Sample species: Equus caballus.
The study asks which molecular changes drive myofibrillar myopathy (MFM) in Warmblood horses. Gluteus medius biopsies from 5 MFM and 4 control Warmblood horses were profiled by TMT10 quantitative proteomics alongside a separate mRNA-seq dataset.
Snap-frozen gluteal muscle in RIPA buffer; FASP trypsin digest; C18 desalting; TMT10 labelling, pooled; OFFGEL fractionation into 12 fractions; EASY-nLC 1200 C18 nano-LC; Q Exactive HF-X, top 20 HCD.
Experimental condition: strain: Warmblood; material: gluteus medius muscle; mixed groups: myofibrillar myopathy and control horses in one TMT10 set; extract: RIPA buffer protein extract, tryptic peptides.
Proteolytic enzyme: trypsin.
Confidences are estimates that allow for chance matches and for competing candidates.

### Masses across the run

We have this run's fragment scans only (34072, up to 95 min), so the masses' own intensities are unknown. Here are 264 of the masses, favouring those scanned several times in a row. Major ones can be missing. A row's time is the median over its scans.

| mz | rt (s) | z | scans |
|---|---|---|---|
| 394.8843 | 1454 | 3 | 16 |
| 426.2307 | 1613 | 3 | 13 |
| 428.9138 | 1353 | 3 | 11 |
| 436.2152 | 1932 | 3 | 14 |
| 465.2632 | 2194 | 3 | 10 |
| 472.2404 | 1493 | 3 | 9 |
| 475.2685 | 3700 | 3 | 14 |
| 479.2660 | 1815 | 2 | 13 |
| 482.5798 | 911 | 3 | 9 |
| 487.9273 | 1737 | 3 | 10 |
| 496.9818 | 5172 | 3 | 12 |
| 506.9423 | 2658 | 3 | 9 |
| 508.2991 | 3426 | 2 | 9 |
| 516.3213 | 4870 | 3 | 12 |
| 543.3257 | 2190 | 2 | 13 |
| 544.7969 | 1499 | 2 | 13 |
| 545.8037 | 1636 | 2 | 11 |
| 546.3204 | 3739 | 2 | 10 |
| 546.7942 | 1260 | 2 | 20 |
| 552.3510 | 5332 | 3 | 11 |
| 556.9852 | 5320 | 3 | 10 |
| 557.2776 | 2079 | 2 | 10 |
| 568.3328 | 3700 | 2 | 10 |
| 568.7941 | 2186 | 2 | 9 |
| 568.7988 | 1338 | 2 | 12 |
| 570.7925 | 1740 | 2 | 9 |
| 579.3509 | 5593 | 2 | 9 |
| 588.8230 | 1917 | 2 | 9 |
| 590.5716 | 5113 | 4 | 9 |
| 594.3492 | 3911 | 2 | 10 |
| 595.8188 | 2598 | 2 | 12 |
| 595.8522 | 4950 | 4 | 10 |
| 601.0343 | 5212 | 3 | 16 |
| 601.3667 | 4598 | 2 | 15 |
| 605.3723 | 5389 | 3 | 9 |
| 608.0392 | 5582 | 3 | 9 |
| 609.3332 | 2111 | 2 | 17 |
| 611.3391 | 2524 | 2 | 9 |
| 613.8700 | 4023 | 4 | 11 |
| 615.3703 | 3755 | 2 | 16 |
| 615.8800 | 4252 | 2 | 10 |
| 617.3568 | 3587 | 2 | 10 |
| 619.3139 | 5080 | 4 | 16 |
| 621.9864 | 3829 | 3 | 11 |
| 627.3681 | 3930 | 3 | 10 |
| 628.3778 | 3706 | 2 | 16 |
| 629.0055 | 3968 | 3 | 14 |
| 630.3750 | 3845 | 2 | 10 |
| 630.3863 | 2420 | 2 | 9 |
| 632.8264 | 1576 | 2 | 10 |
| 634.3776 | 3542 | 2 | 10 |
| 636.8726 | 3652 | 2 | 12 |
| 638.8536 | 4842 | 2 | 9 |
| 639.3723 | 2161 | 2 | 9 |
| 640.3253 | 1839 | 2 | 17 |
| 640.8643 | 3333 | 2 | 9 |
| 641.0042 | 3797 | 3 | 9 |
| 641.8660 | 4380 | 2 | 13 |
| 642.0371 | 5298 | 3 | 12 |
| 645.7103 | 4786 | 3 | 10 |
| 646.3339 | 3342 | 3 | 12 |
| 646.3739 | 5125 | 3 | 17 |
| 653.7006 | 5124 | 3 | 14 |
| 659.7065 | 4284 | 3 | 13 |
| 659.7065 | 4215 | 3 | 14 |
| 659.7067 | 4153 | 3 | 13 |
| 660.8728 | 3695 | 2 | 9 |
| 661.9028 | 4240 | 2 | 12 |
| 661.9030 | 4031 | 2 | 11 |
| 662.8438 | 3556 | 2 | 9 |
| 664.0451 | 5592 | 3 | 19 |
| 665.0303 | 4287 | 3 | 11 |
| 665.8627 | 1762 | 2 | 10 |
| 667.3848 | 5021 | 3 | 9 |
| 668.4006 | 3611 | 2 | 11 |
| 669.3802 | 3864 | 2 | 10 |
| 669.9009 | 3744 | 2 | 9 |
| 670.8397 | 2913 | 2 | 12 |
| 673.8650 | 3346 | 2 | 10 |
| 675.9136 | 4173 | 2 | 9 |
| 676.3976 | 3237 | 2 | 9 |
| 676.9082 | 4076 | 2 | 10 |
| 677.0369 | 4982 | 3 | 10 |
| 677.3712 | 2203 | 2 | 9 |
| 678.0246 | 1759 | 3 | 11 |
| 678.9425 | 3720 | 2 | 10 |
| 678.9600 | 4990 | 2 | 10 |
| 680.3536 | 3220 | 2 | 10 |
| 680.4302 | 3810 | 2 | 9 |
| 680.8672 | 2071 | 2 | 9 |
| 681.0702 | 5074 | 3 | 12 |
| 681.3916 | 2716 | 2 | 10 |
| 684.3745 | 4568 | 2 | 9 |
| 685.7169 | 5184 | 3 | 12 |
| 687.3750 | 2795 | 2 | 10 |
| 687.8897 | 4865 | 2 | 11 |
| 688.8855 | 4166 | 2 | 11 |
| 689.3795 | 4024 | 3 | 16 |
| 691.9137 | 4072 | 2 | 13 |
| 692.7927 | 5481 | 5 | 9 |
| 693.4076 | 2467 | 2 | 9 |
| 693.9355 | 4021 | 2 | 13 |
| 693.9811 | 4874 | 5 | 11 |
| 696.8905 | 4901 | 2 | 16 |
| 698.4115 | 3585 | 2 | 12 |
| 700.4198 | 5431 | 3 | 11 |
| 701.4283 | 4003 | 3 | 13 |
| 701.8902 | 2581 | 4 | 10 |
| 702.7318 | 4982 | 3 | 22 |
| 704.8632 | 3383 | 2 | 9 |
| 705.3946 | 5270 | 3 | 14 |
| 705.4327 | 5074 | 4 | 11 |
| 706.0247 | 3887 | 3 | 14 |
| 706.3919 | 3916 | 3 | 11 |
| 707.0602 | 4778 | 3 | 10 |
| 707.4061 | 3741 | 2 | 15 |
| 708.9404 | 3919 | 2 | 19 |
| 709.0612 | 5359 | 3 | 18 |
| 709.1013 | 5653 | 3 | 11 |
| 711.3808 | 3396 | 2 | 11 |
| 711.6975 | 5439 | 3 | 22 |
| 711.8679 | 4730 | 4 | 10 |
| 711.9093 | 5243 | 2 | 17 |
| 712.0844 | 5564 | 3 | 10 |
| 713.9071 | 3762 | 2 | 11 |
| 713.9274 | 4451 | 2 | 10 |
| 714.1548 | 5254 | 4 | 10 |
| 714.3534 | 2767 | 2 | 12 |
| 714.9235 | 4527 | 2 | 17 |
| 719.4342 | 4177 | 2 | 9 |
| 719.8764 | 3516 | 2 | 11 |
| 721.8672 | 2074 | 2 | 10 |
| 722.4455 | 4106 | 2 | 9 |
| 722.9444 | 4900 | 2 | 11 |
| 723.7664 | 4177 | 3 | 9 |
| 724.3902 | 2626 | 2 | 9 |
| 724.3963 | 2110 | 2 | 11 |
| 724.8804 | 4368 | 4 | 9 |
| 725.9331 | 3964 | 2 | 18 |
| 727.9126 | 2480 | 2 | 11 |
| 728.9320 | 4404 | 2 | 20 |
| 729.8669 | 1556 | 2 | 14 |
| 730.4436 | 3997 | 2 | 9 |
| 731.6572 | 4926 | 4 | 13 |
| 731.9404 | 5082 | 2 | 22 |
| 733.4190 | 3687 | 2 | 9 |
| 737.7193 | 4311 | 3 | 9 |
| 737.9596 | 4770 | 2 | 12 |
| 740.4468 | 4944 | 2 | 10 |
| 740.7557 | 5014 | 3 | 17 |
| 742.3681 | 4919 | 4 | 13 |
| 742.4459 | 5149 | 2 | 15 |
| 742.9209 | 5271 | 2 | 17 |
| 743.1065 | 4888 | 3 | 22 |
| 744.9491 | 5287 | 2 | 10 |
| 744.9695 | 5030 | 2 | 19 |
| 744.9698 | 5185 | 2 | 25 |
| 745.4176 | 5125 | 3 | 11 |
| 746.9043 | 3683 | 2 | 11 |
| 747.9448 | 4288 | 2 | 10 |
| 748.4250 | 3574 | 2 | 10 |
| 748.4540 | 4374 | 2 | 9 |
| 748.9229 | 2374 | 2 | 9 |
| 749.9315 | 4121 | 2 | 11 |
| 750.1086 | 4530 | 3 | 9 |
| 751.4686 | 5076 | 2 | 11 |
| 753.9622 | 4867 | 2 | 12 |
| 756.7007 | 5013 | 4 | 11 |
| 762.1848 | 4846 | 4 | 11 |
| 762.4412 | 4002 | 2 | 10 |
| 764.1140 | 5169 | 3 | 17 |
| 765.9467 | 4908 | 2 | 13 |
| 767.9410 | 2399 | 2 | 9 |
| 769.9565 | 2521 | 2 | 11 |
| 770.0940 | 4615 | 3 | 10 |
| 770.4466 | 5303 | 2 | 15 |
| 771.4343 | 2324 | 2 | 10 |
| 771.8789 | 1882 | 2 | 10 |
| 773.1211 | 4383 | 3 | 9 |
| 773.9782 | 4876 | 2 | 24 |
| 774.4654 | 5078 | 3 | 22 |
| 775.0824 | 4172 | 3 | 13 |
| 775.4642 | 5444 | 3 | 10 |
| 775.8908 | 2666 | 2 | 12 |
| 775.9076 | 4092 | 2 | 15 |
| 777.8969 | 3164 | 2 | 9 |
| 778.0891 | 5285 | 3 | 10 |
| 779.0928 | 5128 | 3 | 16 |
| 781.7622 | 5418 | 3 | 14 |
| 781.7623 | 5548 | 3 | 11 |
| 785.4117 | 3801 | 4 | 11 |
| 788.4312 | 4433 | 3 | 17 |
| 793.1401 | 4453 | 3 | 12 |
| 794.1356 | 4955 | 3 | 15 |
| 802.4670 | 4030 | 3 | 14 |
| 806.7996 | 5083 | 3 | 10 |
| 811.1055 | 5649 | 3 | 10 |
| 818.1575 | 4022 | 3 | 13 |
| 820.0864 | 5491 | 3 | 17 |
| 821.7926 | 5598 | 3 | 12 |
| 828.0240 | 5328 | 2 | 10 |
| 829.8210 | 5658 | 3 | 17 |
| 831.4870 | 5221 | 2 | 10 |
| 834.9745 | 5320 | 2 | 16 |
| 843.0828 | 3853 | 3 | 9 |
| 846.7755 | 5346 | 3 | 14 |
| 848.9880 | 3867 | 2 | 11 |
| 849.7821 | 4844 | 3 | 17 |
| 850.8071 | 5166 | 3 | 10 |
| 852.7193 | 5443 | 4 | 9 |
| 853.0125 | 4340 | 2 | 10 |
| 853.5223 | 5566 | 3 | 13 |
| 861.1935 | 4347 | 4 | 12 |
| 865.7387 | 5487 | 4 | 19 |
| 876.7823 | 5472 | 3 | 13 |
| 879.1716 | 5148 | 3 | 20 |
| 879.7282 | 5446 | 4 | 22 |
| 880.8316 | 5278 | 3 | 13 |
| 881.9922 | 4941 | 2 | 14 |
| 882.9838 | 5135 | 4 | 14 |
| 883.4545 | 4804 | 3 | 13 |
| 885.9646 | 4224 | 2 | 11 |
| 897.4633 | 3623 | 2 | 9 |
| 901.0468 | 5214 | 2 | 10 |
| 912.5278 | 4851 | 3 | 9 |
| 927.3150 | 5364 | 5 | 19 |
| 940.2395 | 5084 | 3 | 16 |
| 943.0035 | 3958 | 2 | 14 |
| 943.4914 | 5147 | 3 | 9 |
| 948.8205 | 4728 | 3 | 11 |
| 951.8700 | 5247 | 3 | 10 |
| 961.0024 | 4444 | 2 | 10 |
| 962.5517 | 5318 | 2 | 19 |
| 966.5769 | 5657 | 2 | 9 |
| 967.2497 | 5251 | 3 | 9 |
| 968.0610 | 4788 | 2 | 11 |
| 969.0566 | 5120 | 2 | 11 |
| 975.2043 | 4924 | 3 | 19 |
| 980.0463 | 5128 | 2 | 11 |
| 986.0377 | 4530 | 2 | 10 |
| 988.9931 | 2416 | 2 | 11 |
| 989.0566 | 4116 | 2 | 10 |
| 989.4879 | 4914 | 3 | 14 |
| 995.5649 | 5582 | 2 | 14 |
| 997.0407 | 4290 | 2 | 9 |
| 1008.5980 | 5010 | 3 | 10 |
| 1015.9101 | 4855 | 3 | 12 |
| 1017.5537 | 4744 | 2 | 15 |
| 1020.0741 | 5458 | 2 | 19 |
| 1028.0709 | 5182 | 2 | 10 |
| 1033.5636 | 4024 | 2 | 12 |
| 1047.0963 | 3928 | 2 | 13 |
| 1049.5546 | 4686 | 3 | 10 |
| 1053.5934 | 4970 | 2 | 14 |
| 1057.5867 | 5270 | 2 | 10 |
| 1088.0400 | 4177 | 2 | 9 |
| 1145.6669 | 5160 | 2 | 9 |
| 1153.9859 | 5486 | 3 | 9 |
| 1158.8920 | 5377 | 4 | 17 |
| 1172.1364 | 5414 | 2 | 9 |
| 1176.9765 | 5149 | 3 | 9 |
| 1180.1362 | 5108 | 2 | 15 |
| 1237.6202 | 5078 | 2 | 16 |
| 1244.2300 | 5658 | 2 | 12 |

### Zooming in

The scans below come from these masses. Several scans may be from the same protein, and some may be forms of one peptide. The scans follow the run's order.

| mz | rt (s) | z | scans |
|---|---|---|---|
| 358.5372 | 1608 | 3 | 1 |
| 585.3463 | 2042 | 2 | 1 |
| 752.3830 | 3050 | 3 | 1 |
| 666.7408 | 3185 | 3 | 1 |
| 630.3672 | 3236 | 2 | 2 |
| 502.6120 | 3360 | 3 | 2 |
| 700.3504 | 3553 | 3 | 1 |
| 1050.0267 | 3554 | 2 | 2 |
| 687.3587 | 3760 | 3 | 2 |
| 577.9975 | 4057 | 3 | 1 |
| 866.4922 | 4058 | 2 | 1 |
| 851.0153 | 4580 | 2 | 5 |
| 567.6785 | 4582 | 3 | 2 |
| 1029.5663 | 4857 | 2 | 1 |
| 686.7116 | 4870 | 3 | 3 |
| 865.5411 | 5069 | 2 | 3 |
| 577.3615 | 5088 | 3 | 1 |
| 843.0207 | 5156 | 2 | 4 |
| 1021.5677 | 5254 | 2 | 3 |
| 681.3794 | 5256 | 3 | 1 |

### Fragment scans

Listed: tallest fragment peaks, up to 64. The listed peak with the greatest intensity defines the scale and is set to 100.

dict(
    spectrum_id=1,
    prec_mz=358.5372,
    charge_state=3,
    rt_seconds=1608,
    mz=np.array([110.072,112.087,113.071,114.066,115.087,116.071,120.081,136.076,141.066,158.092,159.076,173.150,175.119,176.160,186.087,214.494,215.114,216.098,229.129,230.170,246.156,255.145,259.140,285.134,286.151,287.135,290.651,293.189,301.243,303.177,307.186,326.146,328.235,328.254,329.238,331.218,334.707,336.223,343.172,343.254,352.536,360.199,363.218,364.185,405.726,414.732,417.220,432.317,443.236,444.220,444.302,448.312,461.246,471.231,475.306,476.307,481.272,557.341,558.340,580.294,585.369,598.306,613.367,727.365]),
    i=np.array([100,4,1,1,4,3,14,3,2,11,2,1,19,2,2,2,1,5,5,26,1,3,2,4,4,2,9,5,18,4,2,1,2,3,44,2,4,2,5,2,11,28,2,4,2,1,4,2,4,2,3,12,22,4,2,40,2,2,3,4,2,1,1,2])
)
Peptide call: (tmt)-VFHTGGAR
Estimated confidence: near certain, 99%
Could also be: none close
Peak assignments:
110.072  Imm-H
112.087  Imm-R-NH3
120.081  Imm-F
141.066  int. TG-H2O
158.092  y1-NH3
159.076  int. TG
175.119  y1
186.087  int. GGA
216.098  int. TGG
229.129  y2-NH3
230.170  cleaved tag
246.156  y2
285.134  int. FH
286.151  y3-NH3
287.135  int. TGGA
290.651  y6-H2O++
301.243  a1
303.177  y3
307.186  b3++
329.238  b1
343.172  y4-NH3
352.536  precursor-H2O+++
360.199  y4
364.185  y7-H2O++
405.726  b6-H2O++
414.732  b6++
443.236  y5-H2O
444.220  y5-NH3
448.312  a2
461.246  y5
476.307  b2
580.294  y6-H2O
585.369  a3
598.306  y6
613.367  b3
727.365  y7-H2O

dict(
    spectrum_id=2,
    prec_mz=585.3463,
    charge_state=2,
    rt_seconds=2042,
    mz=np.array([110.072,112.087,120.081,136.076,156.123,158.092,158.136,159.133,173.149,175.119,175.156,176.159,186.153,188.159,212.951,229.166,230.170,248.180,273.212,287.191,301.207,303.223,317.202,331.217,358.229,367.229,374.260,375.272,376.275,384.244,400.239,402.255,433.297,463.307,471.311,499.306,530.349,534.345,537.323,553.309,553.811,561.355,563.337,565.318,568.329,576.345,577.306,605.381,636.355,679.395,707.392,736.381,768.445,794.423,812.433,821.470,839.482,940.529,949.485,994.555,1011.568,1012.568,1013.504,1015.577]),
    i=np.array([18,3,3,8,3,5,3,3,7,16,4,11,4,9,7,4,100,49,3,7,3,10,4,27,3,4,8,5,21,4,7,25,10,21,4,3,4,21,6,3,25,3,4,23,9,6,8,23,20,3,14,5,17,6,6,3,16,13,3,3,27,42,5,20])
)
Peptide call: (tmt)-TAYAASK(tmt)
Estimated confidence: near certain, 99%
Could also be: none close
Peak assignments:
136.076  Imm-Y
230.170  cleaved tag
303.223  a1
331.217  b1
374.260  a2
376.275  y1
384.244  b2-H2O
402.255  b2
463.307  y2
534.345  y3
537.323  a3
565.318  b3
576.345  precursor-H2O++
605.381  y4
636.355  b4
679.395  a5
707.392  b5
768.445  y5
794.423  b6
821.470  y6-H2O
839.482  y6

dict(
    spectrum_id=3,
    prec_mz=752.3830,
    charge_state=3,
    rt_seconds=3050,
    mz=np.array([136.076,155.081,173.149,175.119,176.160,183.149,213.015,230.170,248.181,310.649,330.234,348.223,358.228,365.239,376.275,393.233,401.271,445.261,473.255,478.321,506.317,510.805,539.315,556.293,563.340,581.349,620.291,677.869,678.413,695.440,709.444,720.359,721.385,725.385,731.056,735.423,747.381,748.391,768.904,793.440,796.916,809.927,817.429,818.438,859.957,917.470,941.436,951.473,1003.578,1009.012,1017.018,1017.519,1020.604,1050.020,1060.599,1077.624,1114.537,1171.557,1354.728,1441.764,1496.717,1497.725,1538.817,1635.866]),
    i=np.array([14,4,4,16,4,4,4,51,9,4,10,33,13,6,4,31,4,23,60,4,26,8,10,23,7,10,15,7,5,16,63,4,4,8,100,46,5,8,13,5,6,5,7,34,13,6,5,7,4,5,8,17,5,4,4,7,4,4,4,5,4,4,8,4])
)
Peptide call: (tmt)-QDM(ox)PPSGGYGPIDYK(tmt)R
Estimated confidence: near certain, 99%
Could also be: none close
Peak assignments:
136.076  Imm-Y
175.119  y1
230.170  cleaved tag
330.234  a1
348.223  y3++
358.228  b1
445.261  a2
473.255  b2
510.805  y6++
539.315  y7++
556.293  b3-CH4SO
620.291  b3
677.869  y10++
678.413  y3-NH3
695.440  y3
721.385  y11++
731.056  precursor-CH4SO+++
793.440  y4-NH3
809.927  y13-NH3++
818.438  y13++
951.473  b8-CH4SO
1003.578  y6-NH3
1020.604  y6
1060.599  y7-NH3
1077.624  y7
1114.537  b9-CH4SO
1171.557  b10-CH4SO
1354.728  y10
1441.764  y11
1496.717  b13-CH4SO
1497.725  b13-CH4SO M+1
1538.817  y12
1635.866  y13

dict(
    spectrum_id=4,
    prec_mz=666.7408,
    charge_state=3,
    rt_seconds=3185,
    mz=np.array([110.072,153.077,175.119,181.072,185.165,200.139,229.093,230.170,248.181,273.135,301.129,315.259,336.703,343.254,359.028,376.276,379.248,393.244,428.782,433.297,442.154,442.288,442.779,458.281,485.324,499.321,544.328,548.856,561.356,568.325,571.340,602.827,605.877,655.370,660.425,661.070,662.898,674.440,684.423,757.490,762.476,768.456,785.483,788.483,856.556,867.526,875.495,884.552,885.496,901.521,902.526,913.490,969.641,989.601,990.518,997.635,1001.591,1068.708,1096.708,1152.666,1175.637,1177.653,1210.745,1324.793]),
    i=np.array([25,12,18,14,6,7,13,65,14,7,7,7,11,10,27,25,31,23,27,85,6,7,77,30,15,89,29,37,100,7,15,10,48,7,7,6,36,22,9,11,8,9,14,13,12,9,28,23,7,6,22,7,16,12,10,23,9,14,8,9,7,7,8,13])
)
Peptide call: (tmt)-RTGQIVLVNNIQGK(tmt)
Estimated confidence: near certain, 99%
Could also be: none close
Peak assignments:
229.093  int. NN
230.170  cleaved tag
336.703  b4++
376.276  y1
393.244  b5++
433.297  y2
442.779  b6++
499.321  b7++
544.328  y3-NH3
548.856  b8++
561.356  y3
605.877  b9++
655.370  b4-NH3
661.070  precursor-NH3+++
662.898  b10++
674.440  y4
757.490  a5
768.456  b5-NH3
785.483  b5
788.483  y5
856.556  a6
867.526  b6-NH3
884.552  b6
885.496  y6-NH3
902.526  y6
969.641  a7
997.635  b7
1001.591  y7
1068.708  a8
1096.708  b8
1210.745  b9
1324.793  b10

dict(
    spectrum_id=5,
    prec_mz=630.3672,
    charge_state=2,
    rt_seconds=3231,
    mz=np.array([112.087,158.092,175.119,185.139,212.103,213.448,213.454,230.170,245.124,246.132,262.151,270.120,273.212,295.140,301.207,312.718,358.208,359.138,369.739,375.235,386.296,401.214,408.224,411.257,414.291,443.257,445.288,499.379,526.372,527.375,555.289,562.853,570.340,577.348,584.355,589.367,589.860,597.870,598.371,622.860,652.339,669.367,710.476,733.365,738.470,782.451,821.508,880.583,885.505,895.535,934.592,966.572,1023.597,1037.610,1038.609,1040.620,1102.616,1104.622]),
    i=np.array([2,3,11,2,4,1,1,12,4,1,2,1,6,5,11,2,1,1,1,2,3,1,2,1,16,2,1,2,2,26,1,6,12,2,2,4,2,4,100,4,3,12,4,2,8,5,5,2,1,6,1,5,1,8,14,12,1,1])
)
Peptide call: (tmt)-ALLPNM(ox)ISR
Estimated confidence: near certain, 99%
Could also be: none close
Peak assignments:
112.087  Imm-R-NH3
158.092  y1-NH3
175.119  y1
230.170  cleaved tag
245.124  y2-NH3
262.151  y2
273.212  a1
301.207  b1
358.208  y3-NH3
359.138  int. PNM(ox)
375.235  y3
386.296  a2
414.291  b2
499.379  a3
527.375  b3
598.371  precursor-CH4SO++
669.367  y6-CH4SO
710.476  a5
733.365  y6
738.470  b5
782.451  y7-CH4SO
821.508  b6-CH4SO
885.505  b6
895.535  y8-CH4SO
934.592  b7-CH4SO

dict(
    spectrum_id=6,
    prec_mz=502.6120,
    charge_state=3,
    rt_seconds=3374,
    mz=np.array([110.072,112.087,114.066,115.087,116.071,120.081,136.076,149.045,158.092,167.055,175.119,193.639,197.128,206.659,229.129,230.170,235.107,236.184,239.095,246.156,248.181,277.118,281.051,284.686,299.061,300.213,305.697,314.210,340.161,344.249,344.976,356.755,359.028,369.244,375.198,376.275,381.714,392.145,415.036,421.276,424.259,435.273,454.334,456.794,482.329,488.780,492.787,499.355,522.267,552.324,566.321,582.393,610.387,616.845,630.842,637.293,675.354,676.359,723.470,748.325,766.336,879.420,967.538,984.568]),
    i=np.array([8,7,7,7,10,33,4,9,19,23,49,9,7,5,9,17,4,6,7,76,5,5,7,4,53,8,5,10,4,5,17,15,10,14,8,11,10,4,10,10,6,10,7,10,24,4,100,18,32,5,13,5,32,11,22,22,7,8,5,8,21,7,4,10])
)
Peptide call: (tmt)-RLQIEDFEAR
Estimated confidence: near certain, 99%
Could also be: none close
Peak assignments:
112.087  Imm-R-NH3
120.081  Imm-F
158.092  y1-NH3
175.119  y1
193.639  b1++
229.129  y2-NH3
230.170  cleaved tag
246.156  y2
277.118  int. FE
305.697  b3-NH3++
314.210  b3++
375.198  y3
392.145  int. EDF
435.273  b5++
482.329  b2-NH3
492.787  b6++
499.355  b2
522.267  y4
566.321  b7++
610.387  b3-NH3
630.842  b8++
637.293  y5
723.470  b4-NH3
748.325  y6-H2O
766.336  y6
879.420  y7
967.538  b6-NH3
984.568  b6

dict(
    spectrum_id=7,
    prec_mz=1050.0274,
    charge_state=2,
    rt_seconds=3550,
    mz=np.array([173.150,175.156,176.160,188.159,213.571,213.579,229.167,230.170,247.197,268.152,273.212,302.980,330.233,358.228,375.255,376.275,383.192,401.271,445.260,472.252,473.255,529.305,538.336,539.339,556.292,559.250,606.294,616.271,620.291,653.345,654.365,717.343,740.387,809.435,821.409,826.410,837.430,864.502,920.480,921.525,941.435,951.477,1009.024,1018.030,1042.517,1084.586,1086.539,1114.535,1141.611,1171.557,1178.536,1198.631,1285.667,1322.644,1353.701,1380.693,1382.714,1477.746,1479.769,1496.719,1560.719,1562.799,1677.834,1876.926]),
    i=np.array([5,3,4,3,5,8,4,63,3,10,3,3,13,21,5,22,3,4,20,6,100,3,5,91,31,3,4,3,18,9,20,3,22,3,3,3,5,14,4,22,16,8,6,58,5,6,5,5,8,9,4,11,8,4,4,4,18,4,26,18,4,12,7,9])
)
Relative to scan 3, this peptide measures about 156.09 Da lighter. Recurring here: scan 3's b1, b2 and b3. Shifted by that mass: scan 3's y6 to 864.502 (y5 here), y7 to 921.525 (y6 here), y10 to 1198.631 (y9 here), y11 to 1285.667 (y10 here), y12 to 1382.714 (y11 here).
Peptide call: (tmt)-QDM(ox)PPSGGYGPIDYK(tmt)
Estimated confidence: near certain, 99%
Could also be: none close
Peak assignments:
230.170  cleaved tag
330.233  a1
358.228  b1
376.275  y1
383.192  int. GPID
445.260  a2
473.255  b2
539.339  y2
556.292  b3-CH4SO
559.250  int. PPSGGY
620.291  b3
653.345  b4-CH4SO
654.365  y3
717.343  b4
740.387  y12++
837.430  b6-CH4SO
864.502  y5
921.525  y6
951.477  b8-CH4SO
1018.030  precursor-CH4SO++
1084.586  y7
1114.535  b9-CH4SO
1141.611  y8
1171.557  b10-CH4SO
1178.536  b9
1198.631  y9
1285.667  y10
1382.714  y11
1479.769  y12
1496.719  b13-CH4SO
1560.719  b13
1562.799  y13-CH4SO
1677.834  y14-CH4SO

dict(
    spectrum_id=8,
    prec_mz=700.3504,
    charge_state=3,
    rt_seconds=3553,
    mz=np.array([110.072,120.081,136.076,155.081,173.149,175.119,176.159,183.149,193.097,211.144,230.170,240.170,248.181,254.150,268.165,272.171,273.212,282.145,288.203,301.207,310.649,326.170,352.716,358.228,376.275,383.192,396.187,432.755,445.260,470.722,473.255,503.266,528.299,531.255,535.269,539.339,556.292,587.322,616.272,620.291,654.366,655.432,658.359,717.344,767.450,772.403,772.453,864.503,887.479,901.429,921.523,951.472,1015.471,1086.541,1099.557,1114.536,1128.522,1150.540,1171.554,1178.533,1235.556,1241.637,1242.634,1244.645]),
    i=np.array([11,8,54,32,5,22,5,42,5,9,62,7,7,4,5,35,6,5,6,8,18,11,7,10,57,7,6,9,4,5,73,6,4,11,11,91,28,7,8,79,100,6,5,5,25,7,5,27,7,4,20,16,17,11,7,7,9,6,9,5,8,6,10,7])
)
The same neutral mass as scan 7, at another charge and at about the same time. Shared peaks include scan 7's b3, b4, b9, y1, y2, y3, y5 and y6.
Peptide call: (tmt)-QDM(ox)PPSGGYGPIDYK(tmt)
Estimated confidence: near certain, 99%
Could also be: none close
Peak assignments:
136.076  Imm-Y
155.081  int. GP
183.149  int. PI-CO
211.144  int. PI
230.170  cleaved tag
268.165  int. GPI
282.145  int. PPS
326.170  int. PID
358.228  b1
376.275  y1
383.192  int. GPID
396.187  int. PPSGG
432.755  y5++
445.260  a2
473.255  b2
539.339  y2
556.292  b3-CH4SO
620.291  b3
654.366  y3
717.344  b4
767.450  y4
864.503  y5
901.429  b6
921.523  y6
951.472  b8-CH4SO
1015.471  b8
1114.536  b9-CH4SO
1150.540  a9
1171.554  b10-CH4SO
1178.533  b9
1235.556  b10

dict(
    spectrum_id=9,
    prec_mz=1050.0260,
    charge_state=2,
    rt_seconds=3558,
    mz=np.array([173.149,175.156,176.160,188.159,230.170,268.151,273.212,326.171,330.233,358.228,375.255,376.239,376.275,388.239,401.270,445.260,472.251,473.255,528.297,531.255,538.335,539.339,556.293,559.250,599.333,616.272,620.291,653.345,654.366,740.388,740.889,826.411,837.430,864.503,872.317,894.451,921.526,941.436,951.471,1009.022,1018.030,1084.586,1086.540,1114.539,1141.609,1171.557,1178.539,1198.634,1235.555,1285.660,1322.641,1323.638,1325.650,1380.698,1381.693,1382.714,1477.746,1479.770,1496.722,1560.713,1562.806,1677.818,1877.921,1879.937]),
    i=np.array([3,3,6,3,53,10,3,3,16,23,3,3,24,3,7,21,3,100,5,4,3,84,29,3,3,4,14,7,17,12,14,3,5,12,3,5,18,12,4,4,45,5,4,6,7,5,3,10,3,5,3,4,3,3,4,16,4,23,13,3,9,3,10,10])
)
The same precursor as scan 7 and at about the same time. The peaks in common include scan 7's y6, y7, y8, y9, y10, y11, y12 and y12++.
Peptide call: (tmt)-QDM(ox)PPSGGYGPIDYK(tmt)
Estimated confidence: near certain, 99%
Could also be: none close
Peak assignments:
230.170  cleaved tag
326.171  int. PID
330.233  a1
358.228  b1
376.275  y1
445.260  a2
473.255  b2
539.339  y2
556.293  b3-CH4SO
559.250  int. PPSGGY
620.291  b3
653.345  b4-CH4SO
654.366  y3
740.388  y12++
740.889  y12++ M+1
837.430  b6-CH4SO
864.503  y5
894.451  b7-CH4SO
921.526  y6
951.471  b8-CH4SO
1018.030  precursor-CH4SO++
1084.586  y7
1114.539  b9-CH4SO
1141.609  y8
1171.557  b10-CH4SO
1178.539  b9
1198.634  y9
1235.555  b10
1285.660  y10
1381.693  b12-CH4SO
1382.714  y11
1479.770  y12
1496.722  b13-CH4SO
1560.713  b13
1562.806  y13-CH4SO

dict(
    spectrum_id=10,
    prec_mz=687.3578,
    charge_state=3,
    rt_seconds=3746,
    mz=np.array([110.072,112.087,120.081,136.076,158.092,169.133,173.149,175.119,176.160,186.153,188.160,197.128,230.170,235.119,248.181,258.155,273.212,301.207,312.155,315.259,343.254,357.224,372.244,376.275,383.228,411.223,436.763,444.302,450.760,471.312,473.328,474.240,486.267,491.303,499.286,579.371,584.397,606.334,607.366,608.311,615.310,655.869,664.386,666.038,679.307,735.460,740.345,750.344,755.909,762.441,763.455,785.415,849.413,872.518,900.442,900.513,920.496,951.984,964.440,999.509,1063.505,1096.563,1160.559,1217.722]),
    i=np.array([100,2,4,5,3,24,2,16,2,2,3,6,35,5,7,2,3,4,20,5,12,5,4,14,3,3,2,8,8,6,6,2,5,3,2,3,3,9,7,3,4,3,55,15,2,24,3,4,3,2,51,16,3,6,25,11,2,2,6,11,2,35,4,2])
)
Peptide call: (tmt)-LTYGVHPVDVAEEVM(ox)R
Estimated confidence: near certain, 99%
Could also be: none close
Peak assignments:
110.072  Imm-H
112.087  Imm-R-NH3
136.076  Imm-Y
158.092  y1-NH3
169.133  int. PV-CO
175.119  y1
197.128  int. PV
230.170  cleaved tag
235.119  int. HP
258.155  y2-CH4SO
312.155  int. PVD
315.259  a1
343.254  b1
357.224  y3-CH4SO
411.223  int. PVDV
444.302  b2
450.760  b6++
486.267  y4-CH4SO
499.286  b7++
579.371  a3
606.334  b9++
607.366  b3
615.310  y5-CH4SO
655.869  b10++
664.386  b4
679.307  y5
735.460  a5
750.344  y6
755.909  b12++
763.455  b5
785.415  y7-CH4SO
849.413  y7
872.518  a6
900.442  y8-CH4SO
900.513  b6
964.440  y8
999.509  y9-CH4SO
1063.505  y9
1096.563  y10-CH4SO
1160.559  y10

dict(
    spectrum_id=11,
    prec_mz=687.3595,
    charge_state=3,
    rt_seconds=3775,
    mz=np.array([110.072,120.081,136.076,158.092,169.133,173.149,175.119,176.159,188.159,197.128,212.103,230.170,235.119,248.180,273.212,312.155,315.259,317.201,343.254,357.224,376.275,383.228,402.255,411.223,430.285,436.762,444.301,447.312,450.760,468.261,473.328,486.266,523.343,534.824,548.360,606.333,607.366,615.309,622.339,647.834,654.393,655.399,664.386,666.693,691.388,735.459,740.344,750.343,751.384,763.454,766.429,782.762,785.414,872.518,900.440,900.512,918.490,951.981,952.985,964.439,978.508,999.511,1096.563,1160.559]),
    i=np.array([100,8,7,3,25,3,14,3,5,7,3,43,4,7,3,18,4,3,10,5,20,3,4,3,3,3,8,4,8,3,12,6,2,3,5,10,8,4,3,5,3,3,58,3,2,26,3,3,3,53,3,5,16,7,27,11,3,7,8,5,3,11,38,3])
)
Same precursor as scan 10 and at about the same time. The peaks in common include scan 10's b5, b6, b6++, b9++, y1, y6, y8 and y10.
Peptide call: (tmt)-LTYGVHPVDVAEEVM(ox)R
Estimated confidence: near certain, 99%
Could also be: none close
Peak assignments:
110.072  Imm-H
136.076  Imm-Y
158.092  y1-NH3
169.133  int. PV-CO
175.119  y1
197.128  int. PV
230.170  cleaved tag
235.119  int. HP
312.155  int. PVD
315.259  a1
343.254  b1
357.224  y3-CH4SO
411.223  int. PVDV
444.301  b2
450.760  b6++
486.266  y4-CH4SO
606.333  b9++
607.366  b3
615.309  y5-CH4SO
664.386  b4
691.388  b11++
735.459  a5
750.343  y6
763.454  b5
785.414  y7-CH4SO
872.518  a6
900.440  y8-CH4SO
900.512  b6
964.439  y8
999.511  y9-CH4SO
1096.563  y10-CH4SO
1160.559  y10

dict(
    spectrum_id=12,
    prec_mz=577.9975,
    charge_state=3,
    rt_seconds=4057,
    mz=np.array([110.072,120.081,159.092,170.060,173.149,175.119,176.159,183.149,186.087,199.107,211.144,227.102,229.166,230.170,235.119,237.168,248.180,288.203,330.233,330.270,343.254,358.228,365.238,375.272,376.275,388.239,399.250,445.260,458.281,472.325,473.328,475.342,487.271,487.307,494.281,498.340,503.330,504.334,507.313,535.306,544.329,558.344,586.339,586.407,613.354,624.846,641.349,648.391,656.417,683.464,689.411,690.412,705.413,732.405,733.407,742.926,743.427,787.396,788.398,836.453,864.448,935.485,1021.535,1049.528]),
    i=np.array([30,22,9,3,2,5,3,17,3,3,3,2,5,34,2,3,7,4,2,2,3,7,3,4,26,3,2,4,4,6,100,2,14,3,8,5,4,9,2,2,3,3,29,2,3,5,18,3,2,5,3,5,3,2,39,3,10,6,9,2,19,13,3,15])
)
Peptide call: (tmt)-QEVFMANPIPK(tmt)
Estimated confidence: near certain, 99%
Could also be: none close
Peak assignments:
120.081  Imm-F
183.149  int. PI-CO
186.087  int. AN
211.144  int. PI
230.170  cleaved tag
237.168  y2++
330.233  a1
358.228  b1
376.275  y1
473.328  y2
487.271  b2
558.344  a3
586.339  b3
586.407  y3
683.464  y4
705.413  a4
733.407  b4
836.453  a5
864.448  b5
935.485  b6
1021.535  a7
1049.528  b7

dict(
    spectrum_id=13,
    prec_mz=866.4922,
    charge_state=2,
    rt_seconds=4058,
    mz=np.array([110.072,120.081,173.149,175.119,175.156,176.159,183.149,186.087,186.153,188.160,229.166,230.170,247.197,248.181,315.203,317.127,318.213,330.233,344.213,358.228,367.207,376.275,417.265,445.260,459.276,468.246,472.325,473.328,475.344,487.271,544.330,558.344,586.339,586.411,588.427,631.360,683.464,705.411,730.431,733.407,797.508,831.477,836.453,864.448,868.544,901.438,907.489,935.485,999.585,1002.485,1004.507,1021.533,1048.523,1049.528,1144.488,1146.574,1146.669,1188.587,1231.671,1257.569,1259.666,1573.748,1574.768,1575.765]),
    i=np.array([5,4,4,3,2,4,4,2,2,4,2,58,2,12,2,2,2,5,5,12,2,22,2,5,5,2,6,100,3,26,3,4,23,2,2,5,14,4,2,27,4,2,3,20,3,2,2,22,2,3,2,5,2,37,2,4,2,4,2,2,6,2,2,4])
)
The same neutral mass as scan 12, in a different charge state and at about the same time. Recurring here: that scan's b4, b5, b6, b7, y1, y2, y3 and y4.
Peptide call: (tmt)-QEVFMANPIPK(tmt)
Estimated confidence: near certain, 99%
Could also be: none close
Peak assignments:
120.081  Imm-F
186.087  int. AN
230.170  cleaved tag
317.127  int. MAN
330.233  a1
358.228  b1
376.275  y1
459.276  a2
473.328  y2
487.271  b2
558.344  a3
586.339  b3
586.411  y3
683.464  y4
705.411  a4
733.407  b4
797.508  y5
836.453  a5
864.448  b5
868.544  y6
907.489  a6
935.485  b6
999.585  y7
1021.533  a7
1049.528  b7
1146.574  b8
1231.671  a9
1259.666  b9

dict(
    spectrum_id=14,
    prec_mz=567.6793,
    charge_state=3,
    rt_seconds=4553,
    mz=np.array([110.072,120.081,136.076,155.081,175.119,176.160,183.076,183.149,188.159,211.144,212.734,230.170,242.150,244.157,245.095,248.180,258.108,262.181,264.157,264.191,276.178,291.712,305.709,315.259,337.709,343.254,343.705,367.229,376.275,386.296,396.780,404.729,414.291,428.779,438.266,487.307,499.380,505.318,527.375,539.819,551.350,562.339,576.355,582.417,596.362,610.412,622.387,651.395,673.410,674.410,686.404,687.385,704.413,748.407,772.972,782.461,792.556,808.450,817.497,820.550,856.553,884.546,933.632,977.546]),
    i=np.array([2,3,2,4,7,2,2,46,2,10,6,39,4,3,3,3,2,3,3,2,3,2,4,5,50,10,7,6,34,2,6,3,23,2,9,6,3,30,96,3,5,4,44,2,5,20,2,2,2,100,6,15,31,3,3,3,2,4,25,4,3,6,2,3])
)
Peptide call: (tmt)-IALM(ox)PLLQAEK(tmt)
Estimated confidence: near certain, 99%
Could also be: none close
Peak assignments:
183.149  int. PL-CO
211.144  int. PL
230.170  cleaved tag
242.150  int. LQ
244.157  y2-H2O++
245.095  int. M(ox)P
315.259  a1
343.254  b1
343.705  y4-H2O++
376.275  y1
386.296  a2
414.291  b2
487.307  y2-H2O
499.380  a3
505.318  y2
527.375  b3
576.355  y3
610.412  b4-CH4SO
674.410  b4
686.404  y4-H2O
687.385  y4-NH3
704.413  y4
817.497  y5
820.550  b6-CH4SO
856.553  a6
884.546  b6
933.632  b7-CH4SO

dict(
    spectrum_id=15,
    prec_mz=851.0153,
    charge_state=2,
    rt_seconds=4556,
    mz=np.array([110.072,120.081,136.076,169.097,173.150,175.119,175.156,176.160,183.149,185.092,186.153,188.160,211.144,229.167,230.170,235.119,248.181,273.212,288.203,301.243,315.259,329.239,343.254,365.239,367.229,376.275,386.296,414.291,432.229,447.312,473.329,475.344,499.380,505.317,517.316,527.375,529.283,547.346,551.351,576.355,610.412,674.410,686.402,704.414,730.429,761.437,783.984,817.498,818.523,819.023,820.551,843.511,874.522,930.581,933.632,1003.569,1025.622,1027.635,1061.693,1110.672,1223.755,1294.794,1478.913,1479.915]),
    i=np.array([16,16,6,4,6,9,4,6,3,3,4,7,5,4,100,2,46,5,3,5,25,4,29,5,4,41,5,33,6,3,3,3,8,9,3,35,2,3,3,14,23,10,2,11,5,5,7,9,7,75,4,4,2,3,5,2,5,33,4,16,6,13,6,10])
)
Same neutral mass as scan 14, in a different charge state and at about the same time. Shared peaks include scan 14's b2, b3, b4, y1, y2, y3, y4 and y5.
Peptide call: (tmt)-IALM(ox)PLLQAEK(tmt)
Estimated confidence: near certain, 99%
Could also be: none close
Peak assignments:
230.170  cleaved tag
315.259  a1
343.254  b1
376.275  y1
386.296  a2
414.291  b2
499.380  a3
505.317  y2
527.375  b3
576.355  y3
610.412  b4-CH4SO
674.410  b4
686.402  y4-H2O
704.414  y4
817.498  y5
819.023  precursor-CH4SO++
820.551  b6-CH4SO
930.581  y6
933.632  b7-CH4SO
1027.635  y7
1061.693  b8-CH4SO
1110.672  y8-CH4SO
1223.755  y9-CH4SO
1294.794  y10-CH4SO

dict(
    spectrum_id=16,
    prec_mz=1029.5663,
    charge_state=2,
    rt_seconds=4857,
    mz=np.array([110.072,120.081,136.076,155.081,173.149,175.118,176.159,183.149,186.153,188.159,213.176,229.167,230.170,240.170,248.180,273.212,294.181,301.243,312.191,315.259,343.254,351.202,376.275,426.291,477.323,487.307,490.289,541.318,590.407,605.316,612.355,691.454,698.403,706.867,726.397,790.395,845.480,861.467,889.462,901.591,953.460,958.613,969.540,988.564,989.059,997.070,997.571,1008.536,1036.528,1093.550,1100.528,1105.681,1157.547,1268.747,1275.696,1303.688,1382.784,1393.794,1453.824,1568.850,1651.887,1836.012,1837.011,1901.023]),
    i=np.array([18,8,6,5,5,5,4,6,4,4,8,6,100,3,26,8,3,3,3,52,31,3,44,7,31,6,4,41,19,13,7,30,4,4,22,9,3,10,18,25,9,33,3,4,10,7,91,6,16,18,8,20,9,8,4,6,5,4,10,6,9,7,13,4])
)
Peptide call: (tmt)-IM(ox)DANYFGPITLTK(tmt)
Estimated confidence: near certain, 99%
Could also be: none close
Peak assignments:
120.081  Imm-F
136.076  Imm-Y
155.081  int. GP
230.170  cleaved tag
294.181  int. PIT-H2O
312.191  int. PIT
315.259  a1
343.254  b1
376.275  y1
426.291  b2-CH4SO
477.323  y2
490.289  b2
541.318  b3-CH4SO
590.407  y3
605.316  b3
612.355  b4-CH4SO
691.454  y4
726.397  b5-CH4SO
790.395  b5
889.462  b6-CH4SO
901.591  y6
953.460  b6
958.613  y7
997.571  precursor-CH4SO++
1036.528  b7-CH4SO
1093.550  b8-CH4SO
1100.528  b7
1105.681  y8
1157.547  b8
1268.747  y9
1303.688  b10-CH4SO
1382.784  y10
1453.824  y11
1568.850  y12
1651.887  y13-CH4SO

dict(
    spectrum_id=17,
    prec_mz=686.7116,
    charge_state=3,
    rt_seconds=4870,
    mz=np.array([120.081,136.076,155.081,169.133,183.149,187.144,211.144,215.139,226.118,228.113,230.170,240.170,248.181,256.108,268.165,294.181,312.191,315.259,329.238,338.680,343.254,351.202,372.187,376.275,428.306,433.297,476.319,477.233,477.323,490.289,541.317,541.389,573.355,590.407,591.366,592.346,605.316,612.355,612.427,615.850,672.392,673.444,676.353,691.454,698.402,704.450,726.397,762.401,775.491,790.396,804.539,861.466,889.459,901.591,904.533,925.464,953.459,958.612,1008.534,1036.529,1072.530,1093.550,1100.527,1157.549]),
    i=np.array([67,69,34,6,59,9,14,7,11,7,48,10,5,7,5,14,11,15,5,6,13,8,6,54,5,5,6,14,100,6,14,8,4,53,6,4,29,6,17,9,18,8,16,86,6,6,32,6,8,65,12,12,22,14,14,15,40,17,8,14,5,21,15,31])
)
The same neutral mass as scan 16, at another charge and at about the same time. Recurring here: that scan's b7, b8, y1, y2, y3, y4, y6 and y7.
Peptide call: (tmt)-IM(ox)DANYFGPITLTK(tmt)
Estimated confidence: near certain, 99%
Could also be: none close
Peak assignments:
120.081  Imm-F
136.076  Imm-Y
155.081  int. GP
183.149  int. PI-CO
187.144  int. IT-CO
211.144  int. PI
215.139  int. IT
230.170  cleaved tag
268.165  int. GPI
294.181  int. PIT-H2O
312.191  int. PIT
315.259  a1
343.254  b1
376.275  y1
477.323  y2
490.289  b2
541.317  b3-CH4SO
590.407  y3
605.316  b3
612.355  b4-CH4SO
673.444  y4-H2O
676.353  b4
691.454  y4
726.397  b5-CH4SO
762.401  a5
790.396  b5
804.539  y5
889.459  b6-CH4SO
901.591  y6
925.464  a6
953.459  b6
958.612  y7
1036.529  b7-CH4SO
1072.530  a7
1093.550  b8-CH4SO
1100.527  b7
1157.549  b8

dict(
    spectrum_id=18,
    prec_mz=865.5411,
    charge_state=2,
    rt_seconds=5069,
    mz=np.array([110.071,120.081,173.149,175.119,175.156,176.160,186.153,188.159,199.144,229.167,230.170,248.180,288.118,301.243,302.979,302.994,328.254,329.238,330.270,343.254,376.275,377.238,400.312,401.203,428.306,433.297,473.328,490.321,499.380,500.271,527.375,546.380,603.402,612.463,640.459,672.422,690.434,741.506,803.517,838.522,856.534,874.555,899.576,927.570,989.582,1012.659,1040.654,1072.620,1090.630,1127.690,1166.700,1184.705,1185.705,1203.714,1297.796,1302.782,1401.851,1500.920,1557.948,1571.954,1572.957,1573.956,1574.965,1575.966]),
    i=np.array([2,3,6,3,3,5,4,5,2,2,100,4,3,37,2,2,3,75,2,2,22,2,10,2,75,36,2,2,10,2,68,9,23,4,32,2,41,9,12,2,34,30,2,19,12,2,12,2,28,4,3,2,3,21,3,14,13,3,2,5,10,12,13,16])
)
Peptide call: (tmt)-VVVITDAISGLGK(tmt)
Estimated confidence: near certain, 99%
Could also be: none close
Peak assignments:
199.144  int. VV
230.170  cleaved tag
288.118  int. TDA
301.243  a1
329.238  b1
376.275  y1
400.312  a2
401.203  int. ITDA
428.306  b2
433.297  y2
499.380  a3
527.375  b3
546.380  y3
603.402  y4
612.463  a4
640.459  b4
672.422  y5-H2O
690.434  y5
741.506  b5
803.517  y6
838.522  b6-H2O
856.534  b6
874.555  y7
899.576  a7
927.570  b7
989.582  y8
1012.659  a8
1040.654  b8
1072.620  y9-H2O
1090.630  y9
1127.690  b9
1166.700  b10-H2O
1184.705  b10
1185.705  y10-H2O
1203.714  y10
1297.796  b11
1302.782  y11
1401.851  y12

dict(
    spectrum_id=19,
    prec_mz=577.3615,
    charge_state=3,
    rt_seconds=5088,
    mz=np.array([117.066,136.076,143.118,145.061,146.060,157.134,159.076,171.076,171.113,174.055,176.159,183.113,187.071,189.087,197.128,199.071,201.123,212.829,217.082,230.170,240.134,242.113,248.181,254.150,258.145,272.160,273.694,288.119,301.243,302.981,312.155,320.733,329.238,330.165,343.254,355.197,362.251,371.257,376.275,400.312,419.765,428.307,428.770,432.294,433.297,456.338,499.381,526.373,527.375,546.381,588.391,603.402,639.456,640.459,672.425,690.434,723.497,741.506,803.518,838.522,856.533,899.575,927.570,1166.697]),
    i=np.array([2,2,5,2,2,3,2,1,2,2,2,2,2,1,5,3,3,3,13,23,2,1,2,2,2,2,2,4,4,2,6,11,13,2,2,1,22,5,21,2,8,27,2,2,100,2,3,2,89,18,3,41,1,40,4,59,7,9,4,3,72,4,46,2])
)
The same neutral mass as scan 18, in a different charge state and at about the same time. Shared peaks include scan 18's b6, b7, y1, y2, y3, y4, y5 and y6.
Peptide call: (tmt)-VVVITDAISGLGK(tmt)
Estimated confidence: near certain, 99%
Could also be: none close
Peak assignments:
117.066  int. SG-CO
143.118  int. GL-CO
145.061  int. SG
159.076  int. DA-CO
171.113  int. GL
183.113  int. IS-H2O
187.071  int. DA
189.087  int. TD-CO
199.071  int. TD-H2O
201.123  int. IS
217.082  int. TD
230.170  cleaved tag
240.134  int. ISG-H2O
254.150  int. AIS-H2O
258.145  int. ISG
272.160  int. AIS
273.694  y3++
288.119  int. TDA
301.243  a1
312.155  int. ITD-H2O
329.238  b1
330.165  int. ITD
376.275  y1
400.312  a2
428.307  b2
433.297  y2
499.381  a3
527.375  b3
546.381  y3
603.402  y4
640.459  b4
672.425  y5-H2O
690.434  y5
723.497  b5-H2O
741.506  b5
803.518  y6
838.522  b6-H2O
856.533  b6
899.575  a7
927.570  b7
1166.697  b10-H2O

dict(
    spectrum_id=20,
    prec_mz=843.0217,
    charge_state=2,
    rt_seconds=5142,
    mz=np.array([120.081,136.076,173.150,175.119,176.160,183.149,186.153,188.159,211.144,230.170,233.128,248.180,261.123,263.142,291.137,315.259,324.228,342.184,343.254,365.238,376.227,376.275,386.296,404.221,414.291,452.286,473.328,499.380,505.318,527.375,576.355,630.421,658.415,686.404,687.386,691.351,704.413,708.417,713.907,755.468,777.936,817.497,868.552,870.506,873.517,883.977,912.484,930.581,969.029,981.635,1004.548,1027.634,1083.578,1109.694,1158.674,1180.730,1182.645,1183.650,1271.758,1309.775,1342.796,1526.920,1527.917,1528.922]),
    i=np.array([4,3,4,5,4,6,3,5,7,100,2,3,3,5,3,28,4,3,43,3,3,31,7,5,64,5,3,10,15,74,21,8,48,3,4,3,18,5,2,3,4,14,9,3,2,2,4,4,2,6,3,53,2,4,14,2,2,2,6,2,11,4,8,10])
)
Against scan 15, this peptide measures about 15.99 Da lighter. The peaks in common include scan 15's b3, y1, y2, y3, y4, y5, y6 and y7. Moved by the same mass: that scan's b4 to 658.415.
Peptide call: (tmt)-IALMPLLQAEK(tmt)
Estimated confidence: near certain, 99%
Could also be: none close
Peak assignments:
183.149  int. PL-CO
211.144  int. PL
230.170  cleaved tag
315.259  a1
324.228  int. PLL
342.184  int. LMP
343.254  b1
376.275  y1
386.296  a2
414.291  b2
452.286  int. PLLQ
499.380  a3
505.318  y2
527.375  b3
576.355  y3
630.421  a4
658.415  b4
686.404  y4-H2O
687.386  y4-NH3
704.413  y4
755.468  b5
817.497  y5
868.552  b6
930.581  y6
981.635  b7
1027.634  y7
1109.694  b8
1158.674  y8
1180.730  b9
1271.758  y9
1309.775  b10
1342.796  y10

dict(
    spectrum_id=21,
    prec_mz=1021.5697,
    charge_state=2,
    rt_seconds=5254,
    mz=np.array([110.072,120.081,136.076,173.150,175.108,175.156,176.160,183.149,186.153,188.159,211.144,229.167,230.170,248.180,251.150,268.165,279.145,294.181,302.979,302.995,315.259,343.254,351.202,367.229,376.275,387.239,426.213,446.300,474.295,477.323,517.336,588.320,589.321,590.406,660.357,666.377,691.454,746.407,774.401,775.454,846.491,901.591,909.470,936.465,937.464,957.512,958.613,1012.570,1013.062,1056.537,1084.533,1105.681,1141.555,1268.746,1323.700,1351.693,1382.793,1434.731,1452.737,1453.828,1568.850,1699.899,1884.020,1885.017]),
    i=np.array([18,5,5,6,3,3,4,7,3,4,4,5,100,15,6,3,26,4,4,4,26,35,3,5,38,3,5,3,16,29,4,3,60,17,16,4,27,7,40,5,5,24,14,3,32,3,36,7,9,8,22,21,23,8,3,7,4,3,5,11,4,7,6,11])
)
Compared with scan 17, the neutral mass is about 15.99 Da lighter. Recurring here: scan 17's b1, y1, y2, y3, y4, y6 and y7. Moved by the same mass: scan 17's b2 to 474.295, b3 to 589.321, b4 to 660.357, b5 to 774.401, b6 to 937.464.
Peptide call: (tmt)-IMDANYFGPITLTK(tmt)
Estimated confidence: near certain, 99%
Could also be: none close
Peak assignments:
120.081  Imm-F
136.076  Imm-Y
183.149  int. PI-CO
211.144  int. PI
230.170  cleaved tag
268.165  int. GPI
315.259  a1
343.254  b1
376.275  y1
446.300  a2
474.295  b2
477.323  y2
589.321  b3
590.406  y3
660.357  b4
691.454  y4
746.407  a5
774.401  b5
901.591  y6
909.470  a6
937.464  b6
958.613  y7
1012.570  precursor-H2O++
1013.062  precursor-NH3++
1056.537  a7
1084.533  b7
1105.681  y8
1141.555  b8
1268.746  y9
1323.700  a10
1351.693  b10
1382.793  y10
1434.731  b11-H2O
1452.737  b11
1453.828  y11
1568.850  y12
1699.899  y13

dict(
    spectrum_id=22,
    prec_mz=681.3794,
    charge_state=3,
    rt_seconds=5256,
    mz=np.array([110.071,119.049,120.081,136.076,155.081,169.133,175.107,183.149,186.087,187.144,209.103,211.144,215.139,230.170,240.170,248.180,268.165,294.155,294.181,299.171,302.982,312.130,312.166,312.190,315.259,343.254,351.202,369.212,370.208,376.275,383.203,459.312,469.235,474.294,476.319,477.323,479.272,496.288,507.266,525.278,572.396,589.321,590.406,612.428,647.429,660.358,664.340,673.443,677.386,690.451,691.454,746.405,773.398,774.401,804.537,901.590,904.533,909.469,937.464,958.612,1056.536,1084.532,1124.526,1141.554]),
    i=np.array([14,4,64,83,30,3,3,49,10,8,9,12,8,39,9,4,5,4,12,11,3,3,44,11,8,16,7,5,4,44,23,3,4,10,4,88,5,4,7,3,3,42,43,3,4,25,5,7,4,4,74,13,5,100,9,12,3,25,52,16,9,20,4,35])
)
Same neutral mass as scan 21, in a different charge state and at about the same time. The peaks in common include scan 21's b7, b8, y1, y2, y3, y4, y6 and y7.
Peptide call: (tmt)-IMDANYFGPITLTK(tmt)
Estimated confidence: near certain, 99%
Could also be: none close
Peak assignments:
120.081  Imm-F
136.076  Imm-Y
155.081  int. GP
183.149  int. PI-CO
186.087  int. AN
187.144  int. IT-CO
211.144  int. PI
215.139  int. IT
230.170  cleaved tag
268.165  int. GPI
294.181  int. PIT-H2O
312.190  int. PIT
315.259  a1
343.254  b1
369.212  int. GPIT
376.275  y1
459.312  y2-H2O
474.294  b2
477.323  y2
572.396  y3-H2O
589.321  b3
590.406  y3
660.358  b4
673.443  y4-H2O
691.454  y4
746.405  a5
774.401  b5
804.537  y5
901.590  y6
909.469  a6
937.464  b6
958.612  y7
1056.536  a7
1084.532  b7
1124.526  b8-NH3
1141.554  b8

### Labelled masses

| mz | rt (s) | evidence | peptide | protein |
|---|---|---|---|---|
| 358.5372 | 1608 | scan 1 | (tmt)-VFHTGGAR | DHRS7C |
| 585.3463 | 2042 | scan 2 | (tmt)-TAYAASK(tmt) | DHRS7C |
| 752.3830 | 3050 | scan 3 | (tmt)-QDM(ox)PPSGGYGPIDYK(tmt)R | YJEFN3 |
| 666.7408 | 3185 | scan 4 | (tmt)-RTGQIVLVNNIQGK(tmt) | DHRS7C |
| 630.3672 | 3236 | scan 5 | (tmt)-ALLPNM(ox)ISR | DHRS7C |
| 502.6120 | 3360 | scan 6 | (tmt)-RLQIEDFEAR | YJEFN3 |
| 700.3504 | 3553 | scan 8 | (tmt)-QDM(ox)PPSGGYGPIDYK(tmt) | YJEFN3 |
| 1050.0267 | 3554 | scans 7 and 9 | (tmt)-QDM(ox)PPSGGYGPIDYK(tmt) | YJEFN3 |
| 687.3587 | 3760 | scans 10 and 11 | (tmt)-LTYGVHPVDVAEEVM(ox)R | DHRS7C |
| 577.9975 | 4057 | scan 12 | (tmt)-QEVFMANPIPK(tmt) | DHRS7C |
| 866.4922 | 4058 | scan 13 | (tmt)-QEVFMANPIPK(tmt) | DHRS7C |
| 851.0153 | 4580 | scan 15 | (tmt)-IALM(ox)PLLQAEK(tmt) | YJEFN3 |
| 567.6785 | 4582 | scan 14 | (tmt)-IALM(ox)PLLQAEK(tmt) | YJEFN3 |
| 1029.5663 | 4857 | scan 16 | (tmt)-IM(ox)DANYFGPITLTK(tmt) | DHRS7C |
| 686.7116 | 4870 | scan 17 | (tmt)-IM(ox)DANYFGPITLTK(tmt) | DHRS7C |
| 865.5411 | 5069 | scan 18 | (tmt)-VVVITDAISGLGK(tmt) | DHRS7C |
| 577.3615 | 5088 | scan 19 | (tmt)-VVVITDAISGLGK(tmt) | DHRS7C |
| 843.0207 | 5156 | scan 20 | (tmt)-IALMPLLQAEK(tmt) | YJEFN3 |
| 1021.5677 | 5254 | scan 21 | (tmt)-IMDANYFGPITLTK(tmt) | DHRS7C |
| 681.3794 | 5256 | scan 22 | (tmt)-IMDANYFGPITLTK(tmt) | DHRS7C |

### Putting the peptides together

- Scans 1, 2, 4, 5, 10, 11, 12, 13, 16, 17, 18, 19, 21 and 22: 8 peptides of Dehydrogenase/reductase SDR family member 7C (DHRS7C, F7AS64). These scans cover residues 39-51, 56-63, 147-183, 190-196, 249-264 and 271-281 of its 312 residues.
- Scans 3, 6, 7, 8, 9, 14, 15 and 20: 4 peptides of NADH dehydrogenase [ubiquinone] 1 alpha subcomplex subunit 13 (YJEFN3, A0A9L0SXE6). These scans cover residues 8-23 and 59-79 of its 371 residues.